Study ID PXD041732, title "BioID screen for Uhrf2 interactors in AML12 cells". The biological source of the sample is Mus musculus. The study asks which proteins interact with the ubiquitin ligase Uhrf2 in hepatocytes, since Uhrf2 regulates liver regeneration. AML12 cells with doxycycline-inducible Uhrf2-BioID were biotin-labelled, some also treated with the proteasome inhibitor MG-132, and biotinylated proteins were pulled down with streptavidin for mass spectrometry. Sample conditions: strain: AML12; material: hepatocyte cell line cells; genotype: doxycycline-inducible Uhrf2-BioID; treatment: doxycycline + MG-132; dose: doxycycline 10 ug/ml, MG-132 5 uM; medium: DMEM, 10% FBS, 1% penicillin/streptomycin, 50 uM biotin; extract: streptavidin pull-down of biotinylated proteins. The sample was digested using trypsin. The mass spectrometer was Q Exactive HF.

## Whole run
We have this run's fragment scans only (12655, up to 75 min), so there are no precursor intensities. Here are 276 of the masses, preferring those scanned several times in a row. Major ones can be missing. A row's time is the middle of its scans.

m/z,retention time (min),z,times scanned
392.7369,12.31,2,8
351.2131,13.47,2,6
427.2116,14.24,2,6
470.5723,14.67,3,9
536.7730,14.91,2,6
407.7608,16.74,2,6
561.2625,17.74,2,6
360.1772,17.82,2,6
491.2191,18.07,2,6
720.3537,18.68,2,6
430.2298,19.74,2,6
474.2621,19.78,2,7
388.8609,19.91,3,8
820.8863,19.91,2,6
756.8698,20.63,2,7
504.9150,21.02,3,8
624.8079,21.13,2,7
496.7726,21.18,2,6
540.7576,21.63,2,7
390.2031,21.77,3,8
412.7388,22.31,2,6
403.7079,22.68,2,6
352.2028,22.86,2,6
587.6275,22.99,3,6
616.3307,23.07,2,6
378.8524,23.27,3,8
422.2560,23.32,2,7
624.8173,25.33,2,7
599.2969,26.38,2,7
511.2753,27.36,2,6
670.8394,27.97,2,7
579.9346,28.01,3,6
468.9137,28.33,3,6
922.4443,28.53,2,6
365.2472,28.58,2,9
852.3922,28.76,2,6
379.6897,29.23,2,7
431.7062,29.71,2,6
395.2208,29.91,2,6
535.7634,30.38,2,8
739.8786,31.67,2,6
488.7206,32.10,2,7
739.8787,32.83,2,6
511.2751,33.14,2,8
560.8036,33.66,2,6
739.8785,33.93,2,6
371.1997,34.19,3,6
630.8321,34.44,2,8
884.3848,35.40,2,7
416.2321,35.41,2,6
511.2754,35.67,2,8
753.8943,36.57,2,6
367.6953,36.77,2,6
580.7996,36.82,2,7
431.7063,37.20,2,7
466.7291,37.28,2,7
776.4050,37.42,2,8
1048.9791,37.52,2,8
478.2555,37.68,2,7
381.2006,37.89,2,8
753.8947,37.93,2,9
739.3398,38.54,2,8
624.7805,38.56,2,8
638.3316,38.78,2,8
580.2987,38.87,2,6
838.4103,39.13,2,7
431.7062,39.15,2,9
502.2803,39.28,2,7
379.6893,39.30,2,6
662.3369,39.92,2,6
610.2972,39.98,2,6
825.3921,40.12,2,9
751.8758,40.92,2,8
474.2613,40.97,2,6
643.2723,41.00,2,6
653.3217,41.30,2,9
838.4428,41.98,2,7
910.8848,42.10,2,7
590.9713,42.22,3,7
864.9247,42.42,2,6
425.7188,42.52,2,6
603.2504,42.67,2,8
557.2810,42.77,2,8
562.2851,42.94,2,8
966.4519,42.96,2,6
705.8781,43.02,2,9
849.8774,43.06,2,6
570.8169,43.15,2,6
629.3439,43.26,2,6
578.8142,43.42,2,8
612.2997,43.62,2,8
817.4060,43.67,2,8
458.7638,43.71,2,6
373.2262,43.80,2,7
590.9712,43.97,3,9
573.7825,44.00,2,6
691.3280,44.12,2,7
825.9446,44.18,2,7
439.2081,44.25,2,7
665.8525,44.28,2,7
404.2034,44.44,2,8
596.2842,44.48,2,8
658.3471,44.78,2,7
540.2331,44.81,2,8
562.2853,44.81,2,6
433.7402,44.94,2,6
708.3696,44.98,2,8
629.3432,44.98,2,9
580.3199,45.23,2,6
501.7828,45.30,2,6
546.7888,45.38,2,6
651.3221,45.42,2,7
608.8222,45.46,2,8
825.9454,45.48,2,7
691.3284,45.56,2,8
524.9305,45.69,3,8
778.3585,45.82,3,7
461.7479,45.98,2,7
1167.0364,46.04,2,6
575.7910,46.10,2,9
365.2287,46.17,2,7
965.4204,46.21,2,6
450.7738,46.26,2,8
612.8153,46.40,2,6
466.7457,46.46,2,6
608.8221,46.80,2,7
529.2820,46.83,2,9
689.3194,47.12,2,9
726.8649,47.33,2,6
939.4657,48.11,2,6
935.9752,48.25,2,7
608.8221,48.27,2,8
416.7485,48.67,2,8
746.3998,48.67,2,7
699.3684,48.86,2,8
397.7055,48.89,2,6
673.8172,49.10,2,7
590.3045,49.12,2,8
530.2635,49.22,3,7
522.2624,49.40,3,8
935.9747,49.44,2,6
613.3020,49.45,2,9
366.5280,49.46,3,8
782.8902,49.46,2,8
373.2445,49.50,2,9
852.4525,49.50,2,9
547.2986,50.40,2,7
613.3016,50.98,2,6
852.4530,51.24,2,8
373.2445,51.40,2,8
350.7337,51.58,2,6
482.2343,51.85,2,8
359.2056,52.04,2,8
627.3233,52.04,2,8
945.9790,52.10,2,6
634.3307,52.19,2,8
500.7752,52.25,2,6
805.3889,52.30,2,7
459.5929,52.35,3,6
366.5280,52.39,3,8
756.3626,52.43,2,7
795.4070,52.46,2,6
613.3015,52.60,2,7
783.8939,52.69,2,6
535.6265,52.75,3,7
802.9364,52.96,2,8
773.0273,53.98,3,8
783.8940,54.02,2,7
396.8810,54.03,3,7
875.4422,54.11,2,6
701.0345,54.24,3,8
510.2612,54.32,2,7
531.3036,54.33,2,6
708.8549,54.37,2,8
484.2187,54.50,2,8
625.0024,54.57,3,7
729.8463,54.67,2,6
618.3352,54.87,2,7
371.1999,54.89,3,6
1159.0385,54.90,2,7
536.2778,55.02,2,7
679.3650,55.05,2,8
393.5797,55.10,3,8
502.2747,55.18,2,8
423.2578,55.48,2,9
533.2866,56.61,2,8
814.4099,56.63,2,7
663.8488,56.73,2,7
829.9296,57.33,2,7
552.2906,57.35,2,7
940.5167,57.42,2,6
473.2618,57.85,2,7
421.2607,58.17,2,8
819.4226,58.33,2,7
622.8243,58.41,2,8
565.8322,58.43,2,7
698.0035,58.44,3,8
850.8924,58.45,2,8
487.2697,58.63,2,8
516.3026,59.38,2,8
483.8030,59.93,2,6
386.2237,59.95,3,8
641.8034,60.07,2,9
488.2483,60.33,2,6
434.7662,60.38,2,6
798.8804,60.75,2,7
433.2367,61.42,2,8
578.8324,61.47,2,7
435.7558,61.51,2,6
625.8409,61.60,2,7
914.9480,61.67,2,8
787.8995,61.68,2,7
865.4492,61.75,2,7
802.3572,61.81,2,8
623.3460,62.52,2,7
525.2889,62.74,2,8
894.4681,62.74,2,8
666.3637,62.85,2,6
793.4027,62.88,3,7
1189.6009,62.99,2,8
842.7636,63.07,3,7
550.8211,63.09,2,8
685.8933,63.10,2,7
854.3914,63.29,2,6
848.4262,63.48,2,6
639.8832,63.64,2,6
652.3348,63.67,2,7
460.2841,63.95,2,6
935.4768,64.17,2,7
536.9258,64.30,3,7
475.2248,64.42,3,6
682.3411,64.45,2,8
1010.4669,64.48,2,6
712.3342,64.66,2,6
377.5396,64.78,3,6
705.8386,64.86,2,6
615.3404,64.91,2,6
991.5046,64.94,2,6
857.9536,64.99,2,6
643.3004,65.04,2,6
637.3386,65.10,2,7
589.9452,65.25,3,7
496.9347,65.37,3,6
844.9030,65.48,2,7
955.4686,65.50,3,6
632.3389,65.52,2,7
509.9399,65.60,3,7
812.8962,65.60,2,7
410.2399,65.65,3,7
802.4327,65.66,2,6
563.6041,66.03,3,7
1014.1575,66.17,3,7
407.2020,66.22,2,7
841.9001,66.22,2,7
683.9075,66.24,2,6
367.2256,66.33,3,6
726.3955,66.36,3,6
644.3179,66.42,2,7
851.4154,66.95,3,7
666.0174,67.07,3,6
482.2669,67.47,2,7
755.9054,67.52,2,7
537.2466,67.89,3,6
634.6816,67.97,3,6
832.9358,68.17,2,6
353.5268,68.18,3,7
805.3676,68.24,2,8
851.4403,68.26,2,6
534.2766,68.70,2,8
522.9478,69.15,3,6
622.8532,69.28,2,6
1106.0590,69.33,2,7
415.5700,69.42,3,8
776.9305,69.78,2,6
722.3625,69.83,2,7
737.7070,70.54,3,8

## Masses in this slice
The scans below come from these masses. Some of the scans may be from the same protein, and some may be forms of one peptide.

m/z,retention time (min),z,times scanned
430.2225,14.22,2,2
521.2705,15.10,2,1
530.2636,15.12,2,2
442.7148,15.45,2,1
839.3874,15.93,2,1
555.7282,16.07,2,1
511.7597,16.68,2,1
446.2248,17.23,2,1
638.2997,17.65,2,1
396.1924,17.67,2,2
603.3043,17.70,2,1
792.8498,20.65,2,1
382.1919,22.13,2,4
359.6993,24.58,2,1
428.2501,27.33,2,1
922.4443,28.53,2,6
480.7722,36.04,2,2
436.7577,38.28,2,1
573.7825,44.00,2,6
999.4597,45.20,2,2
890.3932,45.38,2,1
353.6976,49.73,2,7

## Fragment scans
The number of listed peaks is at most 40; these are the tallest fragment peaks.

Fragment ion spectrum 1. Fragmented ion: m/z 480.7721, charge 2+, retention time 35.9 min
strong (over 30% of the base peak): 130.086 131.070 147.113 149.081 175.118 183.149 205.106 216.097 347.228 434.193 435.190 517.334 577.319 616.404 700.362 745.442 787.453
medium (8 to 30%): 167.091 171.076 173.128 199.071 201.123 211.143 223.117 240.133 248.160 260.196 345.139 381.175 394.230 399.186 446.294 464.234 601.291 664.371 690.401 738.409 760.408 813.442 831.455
Candidate peptides:
* TNEVAVSIK	99%
Protein: Zinc finger protein 292 (Zfp292, Q9Z2U2)
Peaks accounted for: 130.09 is y1-NH3, 147.11 is y1, 199.07 is b2-NH3, 216.10 is b2, 260.20 is y2, 345.14 is b3, 347.23 is y3, 446.29 is y4, 517.33 is y5, 616.40 is y6, 745.44 is y7

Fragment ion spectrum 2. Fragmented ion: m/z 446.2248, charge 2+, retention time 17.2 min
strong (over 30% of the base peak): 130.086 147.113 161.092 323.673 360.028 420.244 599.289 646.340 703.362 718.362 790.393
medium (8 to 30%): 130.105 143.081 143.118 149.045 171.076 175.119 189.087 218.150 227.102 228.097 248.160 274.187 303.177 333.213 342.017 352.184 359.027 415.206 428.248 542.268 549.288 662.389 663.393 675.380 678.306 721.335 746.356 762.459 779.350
Candidate peptides:
* TSGPESSVK	99%
Protein: Pogo transposable element with ZNF domain (Pogz, Q8BZH4)
Peaks accounted for: 130.09 is y1-NH3, 147.11 is y1, 161.09 is a2, 171.08 is b2-H2O, 189.09 is b2, 227.10 is int. PE, 228.10 is b3-H2O, 323.67 is y6++, 333.21 is y3, 352.18 is y7++, 420.24 is y4, 549.29 is y5, 646.34 is y6, 703.36 is y7, 790.39 is y8

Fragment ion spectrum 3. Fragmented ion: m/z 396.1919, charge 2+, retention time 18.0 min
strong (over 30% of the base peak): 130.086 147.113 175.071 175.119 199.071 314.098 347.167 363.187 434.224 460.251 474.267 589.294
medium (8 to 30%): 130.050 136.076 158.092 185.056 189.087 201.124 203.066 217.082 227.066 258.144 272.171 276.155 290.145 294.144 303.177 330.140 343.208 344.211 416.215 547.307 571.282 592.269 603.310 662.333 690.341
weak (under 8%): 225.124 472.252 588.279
Candidate peptides:
* EDLASEK	99%
Protein: U3 small nucleolar RNA-associated protein 14 homolog B (Utp14b, Q6EJB6) (or a close relative)
Peaks accounted for: 130.09 is y1-NH3, 147.11 is y1, 217.08 is a2, 227.07 is b2-H2O, 258.14 is y2-H2O, 276.16 is y2, 363.19 is y3, 416.22 is y4-H2O, 434.22 is y4, 547.31 is y5, 662.33 is y6

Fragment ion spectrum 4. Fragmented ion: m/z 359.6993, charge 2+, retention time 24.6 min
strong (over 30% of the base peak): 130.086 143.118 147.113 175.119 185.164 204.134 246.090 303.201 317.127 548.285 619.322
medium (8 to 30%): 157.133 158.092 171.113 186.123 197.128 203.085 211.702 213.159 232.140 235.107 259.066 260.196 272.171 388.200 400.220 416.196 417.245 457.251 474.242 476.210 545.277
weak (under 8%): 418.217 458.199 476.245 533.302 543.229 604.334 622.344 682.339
Candidate peptides:
* VAMNVGK	99%
Protein: General transcription factor 3C polypeptide 1 (Gtf3c1, Q8K284)
Peaks accounted for: 130.09 is y1-NH3, 143.12 is a2, 147.11 is y1, 171.11 is b2, 186.12 is y2-H2O, 203.09 is int. AM, 204.13 is y2, 246.09 is int. MN, 303.20 is y3, 317.13 is int. AMN, 388.20 is a4, 400.22 is y4-NH3, 416.20 is b4, 417.25 is y4, 548.29 is y5, 619.32 is y6

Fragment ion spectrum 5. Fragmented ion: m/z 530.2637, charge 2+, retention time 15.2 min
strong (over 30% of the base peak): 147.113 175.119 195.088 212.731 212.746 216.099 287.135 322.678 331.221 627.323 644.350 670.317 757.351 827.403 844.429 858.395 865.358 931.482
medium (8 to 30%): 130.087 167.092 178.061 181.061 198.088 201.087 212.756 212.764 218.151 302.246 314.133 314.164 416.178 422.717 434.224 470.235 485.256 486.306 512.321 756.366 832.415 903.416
Candidate peptides:
* SQAEPSERR	99%
Protein: U4/U6.U5 tri-snRNP-associated protein 1 (Sart1, Q9Z315)
Peaks accounted for: 175.12 is y1, 198.09 is b2-H2O, 201.09 is int. AE, 216.10 is b2, 287.14 is b3, 314.13 is int. EPS, 314.16 is y5-NH3++, 322.68 is y5++, 331.22 is y2, 416.18 is b4, 422.72 is y7++, 470.24 is int. PSER, 627.32 is y5-NH3, 644.35 is y5, 756.37 is y6-NH3, 827.40 is y7-NH3, 844.43 is y7

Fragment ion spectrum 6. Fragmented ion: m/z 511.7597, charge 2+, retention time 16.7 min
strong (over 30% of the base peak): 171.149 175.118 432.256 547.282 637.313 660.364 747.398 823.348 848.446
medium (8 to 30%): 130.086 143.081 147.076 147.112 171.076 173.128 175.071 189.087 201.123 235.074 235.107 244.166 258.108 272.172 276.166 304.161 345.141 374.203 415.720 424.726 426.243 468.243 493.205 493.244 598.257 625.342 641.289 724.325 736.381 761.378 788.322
Candidate peptides:
* SSTSIDKER	99%
Protein: Histone-lysine N-methyltransferase SETD2 (Setd2, E9Q5F9)
Peaks accounted for: 147.08 is a2, 171.08 is int. ST-H2O, 173.13 is int. SI-CO, 175.07 is b2, 175.12 is y1, 189.09 is int. ST, 201.12 is int. SI, 258.11 is b3-H2O, 304.16 is y2, 345.14 is b4-H2O, 374.20 is y6++, 415.72 is y7-H2O++, 424.73 is y7++, 432.26 is y3, 468.24 is y8++, 547.28 is y4, 660.36 is y5, 747.40 is y6, 848.45 is y7

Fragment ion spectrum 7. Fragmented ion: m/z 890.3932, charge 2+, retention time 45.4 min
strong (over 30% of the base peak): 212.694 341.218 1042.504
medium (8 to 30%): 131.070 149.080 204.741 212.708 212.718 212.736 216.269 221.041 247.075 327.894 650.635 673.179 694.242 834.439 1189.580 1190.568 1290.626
Candidate peptides:
* MDAGDTFPATEESSPPK	90%
Protein: Histone-lysine N-methyltransferase SETD2 (Setd2, E9Q5F9)
Peaks accounted for: 247.08 is b2, 341.22 is y3, 1042.50 is y10, 1189.58 is y11, 1290.63 is y12

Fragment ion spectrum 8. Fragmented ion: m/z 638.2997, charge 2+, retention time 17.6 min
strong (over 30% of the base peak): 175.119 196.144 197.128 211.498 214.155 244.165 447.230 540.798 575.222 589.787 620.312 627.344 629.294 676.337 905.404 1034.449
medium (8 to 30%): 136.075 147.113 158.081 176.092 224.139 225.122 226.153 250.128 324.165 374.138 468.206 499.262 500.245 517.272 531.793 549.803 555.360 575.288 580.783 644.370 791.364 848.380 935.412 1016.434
Candidate peptides:
* QLEGGDTQGTNR	99%
Protein: Histone-lysine N-methyltransferase SETD1A (Setd1a, E9PYH6)
Peaks accounted for: 175.12 is y1, 214.16 is a2, 224.14 is b2-H2O, 225.12 is b2-NH3, 447.23 is y4, 468.21 is b5-NH3, 575.29 is y5, 629.29 is precursor-H2O++, 676.34 is y6, 791.36 is y7, 848.38 is y8, 905.40 is y9, 1016.43 is y10-H2O, 1034.45 is y10

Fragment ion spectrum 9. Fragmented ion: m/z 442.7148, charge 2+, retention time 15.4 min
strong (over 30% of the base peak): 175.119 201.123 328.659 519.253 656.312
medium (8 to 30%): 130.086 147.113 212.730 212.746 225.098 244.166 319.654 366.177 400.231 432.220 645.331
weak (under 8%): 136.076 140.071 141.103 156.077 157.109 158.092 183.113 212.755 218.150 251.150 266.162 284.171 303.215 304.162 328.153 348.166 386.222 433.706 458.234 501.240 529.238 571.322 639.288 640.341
Candidate peptides:
* DLHSQER	99%
Protein: Zinc finger protein 106 (Znf106, O88466)
Peaks accounted for: 157.11 is y1-H2O, 158.09 is y1-NH3, 175.12 is y1, 201.12 is a2, 225.10 is int. HS, 251.15 is int. LH, 304.16 is y2, 319.65 is y5-H2O++, 328.66 is y5++, 348.17 is b3-H2O, 366.18 is b3, 432.22 is y3, 433.71 is precursor-H2O++, 501.24 is y4-H2O, 519.25 is y4, 639.29 is y5-NH3, 656.31 is y5

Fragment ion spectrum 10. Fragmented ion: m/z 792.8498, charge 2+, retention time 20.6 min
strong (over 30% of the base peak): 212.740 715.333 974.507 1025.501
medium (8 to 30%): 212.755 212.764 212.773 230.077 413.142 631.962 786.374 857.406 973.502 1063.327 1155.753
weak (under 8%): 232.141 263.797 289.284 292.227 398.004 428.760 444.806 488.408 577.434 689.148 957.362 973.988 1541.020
Candidate peptides:
* NDNSEPAAAPQEEGR	90%
Protein: Zinc finger protein 292 (Zfp292, Q9Z2U2)
Peaks accounted for: 230.08 is b2, 232.14 is y2, 413.14 is b4-H2O, 715.33 is y6, 786.37 is y7, 857.41 is y8, 1025.50 is y10

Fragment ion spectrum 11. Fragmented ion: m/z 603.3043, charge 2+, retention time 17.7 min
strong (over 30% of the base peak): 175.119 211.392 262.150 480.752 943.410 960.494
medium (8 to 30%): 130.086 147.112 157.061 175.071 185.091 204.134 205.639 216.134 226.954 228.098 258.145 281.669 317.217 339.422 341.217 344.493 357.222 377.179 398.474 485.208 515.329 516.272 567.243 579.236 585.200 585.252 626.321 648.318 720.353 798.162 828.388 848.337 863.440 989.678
Candidate peptides:
* SSAPSKSEDLGK	99%
Protein: Histone-lysine N-methyltransferase SETD2 (Setd2, E9Q5F9)
Peaks accounted for: 130.09 is y1-NH3, 147.11 is y1, 157.06 is b2-H2O, 175.07 is b2, 204.13 is y2, 228.10 is b3-H2O, 317.22 is y3, 480.75 is y9++, 516.27 is y10++, 648.32 is y6, 863.44 is y8, 960.49 is y9
Another precursor seems to contribute: ISRPGDSDDSR, charge 2, m/z 602.78; its peaks: 175.12 is y1, 262.15 is y2, 357.22 is b3, 377.18 is y3, 579.24 is y5, 626.32 is b6, 828.39 is b8, 848.34 is y8, 943.41 is b9

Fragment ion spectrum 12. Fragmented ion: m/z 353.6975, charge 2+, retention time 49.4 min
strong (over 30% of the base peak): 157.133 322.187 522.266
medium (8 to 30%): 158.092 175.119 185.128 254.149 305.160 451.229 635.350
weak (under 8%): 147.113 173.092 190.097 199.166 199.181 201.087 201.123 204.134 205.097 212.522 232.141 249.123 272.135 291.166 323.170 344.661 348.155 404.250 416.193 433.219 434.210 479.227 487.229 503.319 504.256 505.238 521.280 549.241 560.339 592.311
Candidate peptides: no confident match

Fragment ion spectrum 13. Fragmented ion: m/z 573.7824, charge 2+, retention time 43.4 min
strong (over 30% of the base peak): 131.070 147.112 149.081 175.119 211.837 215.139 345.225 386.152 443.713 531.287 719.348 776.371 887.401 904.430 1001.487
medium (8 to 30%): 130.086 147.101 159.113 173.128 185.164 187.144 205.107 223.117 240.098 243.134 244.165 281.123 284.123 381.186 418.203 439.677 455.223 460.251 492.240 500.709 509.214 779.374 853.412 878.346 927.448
Candidate peptides:
* LEQGGMADGLR	99%
Protein: U4/U6.U5 tri-snRNP-associated protein 1 (Sart1, Q9Z315)
Peaks accounted for: 175.12 is y1, 215.14 is a2, 243.13 is b2, 345.23 is y3, 443.71 is y9-H2O++, 460.25 is y4, 531.29 is y5, 719.35 is y7, 776.37 is y8, 887.40 is y9-NH3, 904.43 is y9

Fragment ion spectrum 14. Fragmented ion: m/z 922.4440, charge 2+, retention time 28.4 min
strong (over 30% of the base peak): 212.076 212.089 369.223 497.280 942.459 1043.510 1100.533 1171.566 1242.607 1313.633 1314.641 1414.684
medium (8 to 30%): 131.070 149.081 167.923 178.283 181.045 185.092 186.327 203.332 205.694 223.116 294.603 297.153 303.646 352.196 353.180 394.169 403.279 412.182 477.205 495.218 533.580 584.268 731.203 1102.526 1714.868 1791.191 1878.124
Candidate peptides:
* EAAGTTAAAGTGGTTEQPPR	99%
Protein: U4/U6.U5 tri-snRNP-associated protein 1 (Sart1, Q9Z315)
Peaks accounted for: 352.20 is y3-NH3, 369.22 is y3, 412.18 is b5-H2O, 497.28 is y4, 584.27 is b7-H2O, 942.46 is y9, 1043.51 is y10, 1100.53 is y11, 1171.57 is y12, 1242.61 is y13, 1313.63 is y14, 1314.64 is y14 13C, 1414.68 is y15

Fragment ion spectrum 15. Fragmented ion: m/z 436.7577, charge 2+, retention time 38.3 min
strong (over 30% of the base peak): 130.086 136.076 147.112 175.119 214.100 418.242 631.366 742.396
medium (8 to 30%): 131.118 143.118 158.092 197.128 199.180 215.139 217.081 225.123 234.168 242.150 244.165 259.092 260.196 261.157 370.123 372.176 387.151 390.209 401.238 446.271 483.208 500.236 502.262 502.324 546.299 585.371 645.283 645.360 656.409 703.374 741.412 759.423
Candidate peptides:
* LQEEIIK	85%
* LQEELLK	15%
Protein: Histone-lysine N-methyltransferase SETD2 (Setd2, E9Q5F9) (or a close relative)
Fragments explained for the leading candidate: 130.09 is y1-NH3, 147.11 is y1, 225.12 is b2-NH3, 242.15 is b2, 260.20 is y2, 372.18 is int. EEI, 387.15 is int. QEE, 483.21 is b4-NH3, 500.24 is b4, 502.32 is y4, 631.37 is y5, 741.41 is y6-H2O, 742.40 is y6-NH3, 759.42 is y6

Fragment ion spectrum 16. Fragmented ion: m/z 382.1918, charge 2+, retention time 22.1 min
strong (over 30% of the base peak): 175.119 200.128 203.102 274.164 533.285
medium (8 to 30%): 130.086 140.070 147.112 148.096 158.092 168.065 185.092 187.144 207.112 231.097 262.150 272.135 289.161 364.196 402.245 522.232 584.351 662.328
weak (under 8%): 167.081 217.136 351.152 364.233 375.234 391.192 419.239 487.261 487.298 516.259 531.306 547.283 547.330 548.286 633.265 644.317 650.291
Candidate peptides: no confident match

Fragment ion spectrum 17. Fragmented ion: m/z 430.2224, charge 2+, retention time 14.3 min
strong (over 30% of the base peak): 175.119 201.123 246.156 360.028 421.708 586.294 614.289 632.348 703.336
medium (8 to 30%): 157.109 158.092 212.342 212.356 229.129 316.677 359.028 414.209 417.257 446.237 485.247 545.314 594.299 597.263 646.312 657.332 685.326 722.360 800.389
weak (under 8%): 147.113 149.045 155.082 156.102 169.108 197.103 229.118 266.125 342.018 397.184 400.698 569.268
Candidate peptides:
* RGAEAEAR	99%
Protein: U4/U6.U5 tri-snRNP-associated protein 1 (Sart1, Q9Z315)
Peaks accounted for: 157.11 is y1-H2O, 158.09 is y1-NH3, 175.12 is y1, 197.10 is b2-NH3, 229.13 is y2-NH3, 246.16 is y2, 397.18 is b4-NH3, 414.21 is b4, 421.71 is precursor-NH3++, 446.24 is y4, 485.25 is b5, 586.29 is a6, 597.26 is b6-NH3, 614.29 is b6, 646.31 is y6, 657.33 is a7, 685.33 is b7, 703.34 is y7

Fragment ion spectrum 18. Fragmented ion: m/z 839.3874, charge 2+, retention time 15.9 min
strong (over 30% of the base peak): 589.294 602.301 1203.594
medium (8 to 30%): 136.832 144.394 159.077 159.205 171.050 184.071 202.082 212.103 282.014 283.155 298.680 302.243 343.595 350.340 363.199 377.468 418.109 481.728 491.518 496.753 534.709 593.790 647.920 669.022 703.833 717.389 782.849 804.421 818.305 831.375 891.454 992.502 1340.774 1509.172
Candidate peptides:
* SANSDPNTSSKPESTR	99%
Protein: General transcription factor 3C polypeptide 1 (Gtf3c1, Q8K284)
Peaks accounted for: 159.08 is b2, 184.07 is int. NS-H2O, 202.08 is int. NS, 212.10 is int. PN, 363.20 is y3, 496.75 is y9++, 589.29 is y5, 593.79 is y11-NH3++, 602.30 is y11++, 717.39 is y6, 804.42 is y7, 891.45 is y8, 992.50 is y9, 1203.59 is y11

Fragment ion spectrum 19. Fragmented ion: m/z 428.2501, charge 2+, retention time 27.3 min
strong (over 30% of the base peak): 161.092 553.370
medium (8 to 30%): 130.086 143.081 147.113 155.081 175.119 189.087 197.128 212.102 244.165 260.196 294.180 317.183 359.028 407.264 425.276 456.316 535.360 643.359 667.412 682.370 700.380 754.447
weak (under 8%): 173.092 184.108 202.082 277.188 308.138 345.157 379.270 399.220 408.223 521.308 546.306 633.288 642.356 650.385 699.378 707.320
Candidate peptides:
* TSNPPVIK	99%
Protein: Zinc finger protein 106 (Znf106, O88466)
Peaks accounted for: 130.09 is y1-NH3, 147.11 is y1, 161.09 is a2, 184.11 is int. NP-CO, 189.09 is b2, 197.13 is int. PV, 202.08 is int. SN, 212.10 is int. NP, 260.20 is y2, 277.19 is y5++, 294.18 is int. PPV, 407.26 is int. PPVI, 408.22 is int. NPPV, 456.32 is y4, 553.37 is y5, 650.39 is y6-NH3, 667.41 is y6, 754.45 is y7

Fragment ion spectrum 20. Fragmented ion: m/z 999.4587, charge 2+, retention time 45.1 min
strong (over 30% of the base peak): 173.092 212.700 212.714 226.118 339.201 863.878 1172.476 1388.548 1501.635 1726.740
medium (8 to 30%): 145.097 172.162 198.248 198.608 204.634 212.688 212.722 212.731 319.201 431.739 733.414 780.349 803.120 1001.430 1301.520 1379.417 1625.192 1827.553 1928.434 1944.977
Candidate peptides:
* TAVPQLSEGDGYSSENTSR	90%
Protein: Histone-lysine N-methyltransferase SETD2 (Setd2, E9Q5F9)
Peaks accounted for: 145.10 is a2, 173.09 is b2, 339.20 is int. PQL, 780.35 is y7, 863.88 is y16++, 1172.48 is y11, 1301.52 is y12, 1388.55 is y13, 1501.64 is y14, 1726.74 is y16

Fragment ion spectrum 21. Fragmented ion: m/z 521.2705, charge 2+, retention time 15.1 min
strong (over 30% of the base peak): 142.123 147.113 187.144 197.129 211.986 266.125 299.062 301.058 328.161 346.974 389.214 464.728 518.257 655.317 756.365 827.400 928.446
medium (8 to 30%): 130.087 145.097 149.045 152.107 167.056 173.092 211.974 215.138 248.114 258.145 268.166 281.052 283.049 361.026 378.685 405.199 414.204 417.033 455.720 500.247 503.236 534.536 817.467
Candidate peptides:
* ITATHENQK	99%
Protein: Zinc finger protein 292 (Zfp292, Q9Z2U2)
Peaks accounted for: 130.09 is y1-NH3, 145.10 is int. TA-CO, 147.11 is y1, 173.09 is int. TA, 187.14 is a2, 197.13 is b2-H2O, 215.14 is b2, 258.15 is y2-NH3, 268.17 is b3-H2O, 328.16 is y5++, 378.69 is y6++, 389.21 is y3, 405.20 is y7-H2O++, 414.20 is y7++, 455.72 is y8-H2O++, 464.73 is y8++, 500.25 is y4-H2O, 518.26 is y4, 655.32 is y5, 756.37 is y6, 827.40 is y7, 928.45 is y8

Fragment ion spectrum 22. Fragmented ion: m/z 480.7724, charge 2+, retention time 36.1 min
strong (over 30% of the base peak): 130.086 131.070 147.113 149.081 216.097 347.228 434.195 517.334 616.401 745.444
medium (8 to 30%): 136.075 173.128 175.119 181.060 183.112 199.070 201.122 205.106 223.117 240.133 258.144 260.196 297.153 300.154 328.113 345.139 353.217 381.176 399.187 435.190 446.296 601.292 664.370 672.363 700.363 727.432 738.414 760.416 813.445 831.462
Same precursor as scan 1 and at about the same time. Recurring here: scan 1's b3, y1, y2, y3, y4, y5, y6 and y7.
Candidate peptides:
* TNEVAVSIK	99%
Protein: Zinc finger protein 292 (Zfp292, Q9Z2U2)
Peaks accounted for: 130.09 is y1-NH3, 147.11 is y1, 173.13 is int. SI-CO, 183.11 is int. SI-H2O, 199.07 is b2-NH3, 201.12 is int. SI, 216.10 is b2, 240.13 is int. AVS-H2O, 258.14 is int. AVS, 260.20 is y2, 300.15 is int. EVA, 328.11 is b3-NH3, 345.14 is b3, 347.23 is y3, 446.30 is y4, 517.33 is y5, 616.40 is y6, 727.43 is y7-H2O, 745.44 is y7

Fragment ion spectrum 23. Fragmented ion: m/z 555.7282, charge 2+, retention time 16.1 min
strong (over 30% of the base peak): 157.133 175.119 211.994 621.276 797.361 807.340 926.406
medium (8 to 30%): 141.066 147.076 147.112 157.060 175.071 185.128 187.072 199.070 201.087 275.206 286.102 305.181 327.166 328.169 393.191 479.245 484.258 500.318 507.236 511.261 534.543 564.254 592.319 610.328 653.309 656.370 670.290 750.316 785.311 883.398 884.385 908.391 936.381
Candidate peptides:
* SSEGEGGNSMR	99%
Protein: 55 kDa erythrocyte membrane protein (Mpp1, P70290)
Peaks accounted for: 147.08 is a2, 157.06 is b2-H2O, 175.07 is b2, 175.12 is y1, 187.07 is int. EG, 286.10 is b3-H2O, 393.19 is y3, 507.24 is y4, 564.25 is y5, 621.28 is y6, 750.32 is y7, 807.34 is y8, 936.38 is y9
Another precursor seems to contribute: AIEGSSSSSTGK, charge 2, m/z 555.77; its peaks: 147.11 is y1, 185.13 is b2, 305.18 is y3, 479.25 is y5, 653.31 is y7, 797.36 is y9, 926.41 is y10

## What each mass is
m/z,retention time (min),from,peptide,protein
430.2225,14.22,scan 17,RGAEAEAR,Sart1
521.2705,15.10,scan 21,ITATHENQK,Zfp292
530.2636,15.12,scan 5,SQAEPSERR,Sart1
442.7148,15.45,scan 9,DLHSQER,Znf106
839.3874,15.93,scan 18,SANSDPNTSSKPESTR,Gtf3c1
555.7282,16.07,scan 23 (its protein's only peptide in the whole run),SSEGEGGNSMR,Mpp1 (rests on one peptide)
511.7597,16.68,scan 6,SSTSIDKER,Setd2
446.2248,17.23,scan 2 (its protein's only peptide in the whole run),TSGPESSVK,Pogz (rests on one peptide)
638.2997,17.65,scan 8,QLEGGDTQGTNR,Setd1a
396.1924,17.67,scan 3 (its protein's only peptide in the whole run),EDLASEK,Utp14b (or a close relative) (rests on one peptide)
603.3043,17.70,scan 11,SSAPSKSEDLGK,Setd2
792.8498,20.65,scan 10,NDNSEPAAAPQEEGR,Zfp292
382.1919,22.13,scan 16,unassigned,-
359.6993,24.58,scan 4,VAMNVGK,Gtf3c1
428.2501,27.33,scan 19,TSNPPVIK,Znf106
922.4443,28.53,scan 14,EAAGTTAAAGTGGTTEQPPR,Sart1
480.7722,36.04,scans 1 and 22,TNEVAVSIK,Zfp292
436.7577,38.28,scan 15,LQEEIIK,Setd2 (or a close relative)
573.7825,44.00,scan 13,LEQGGMADGLR,Sart1
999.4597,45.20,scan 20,TAVPQLSEGDGYSSENTSR,Setd2
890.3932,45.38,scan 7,MDAGDTFPATEESSPPK,Setd2
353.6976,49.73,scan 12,unassigned,-

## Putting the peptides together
- Scans 1, 10, 21 and 22: 3 peptides of Zinc finger protein 292 (Zfp292, Q9Z2U2). These scans cover residues 613-621, 922-930 and 2435-2449 of its 2698 residues.
- Scans 4 and 18: 2 peptides of General transcription factor 3C polypeptide 1 (Gtf3c1, Q8K284). These scans cover residues 394-400 and 748-763 of its 2101 residues.
- Scans 5, 13, 14 and 17: 4 peptides of U4/U6.U5 tri-snRNP-associated protein 1 (Sart1, Q9Z315). These scans cover residues 12-31, 68-75, 84-92 and 351-361 of its 806 residues.
- Scans 6, 7, 11, 15 and 20: 5 peptides of Histone-lysine N-methyltransferase SETD2 (Setd2, E9Q5F9). These scans cover residues 119-135, 342-350, 355-366, 1770-1776 and 1806-1824 of its 2537 residues. 1 of the peptides could also come from a close relative.
- Scans 9 and 19: 2 peptides of Zinc finger protein 106 (Znf106, O88466). These scans cover residues 415-422 and 970-976 of its 1888 residues.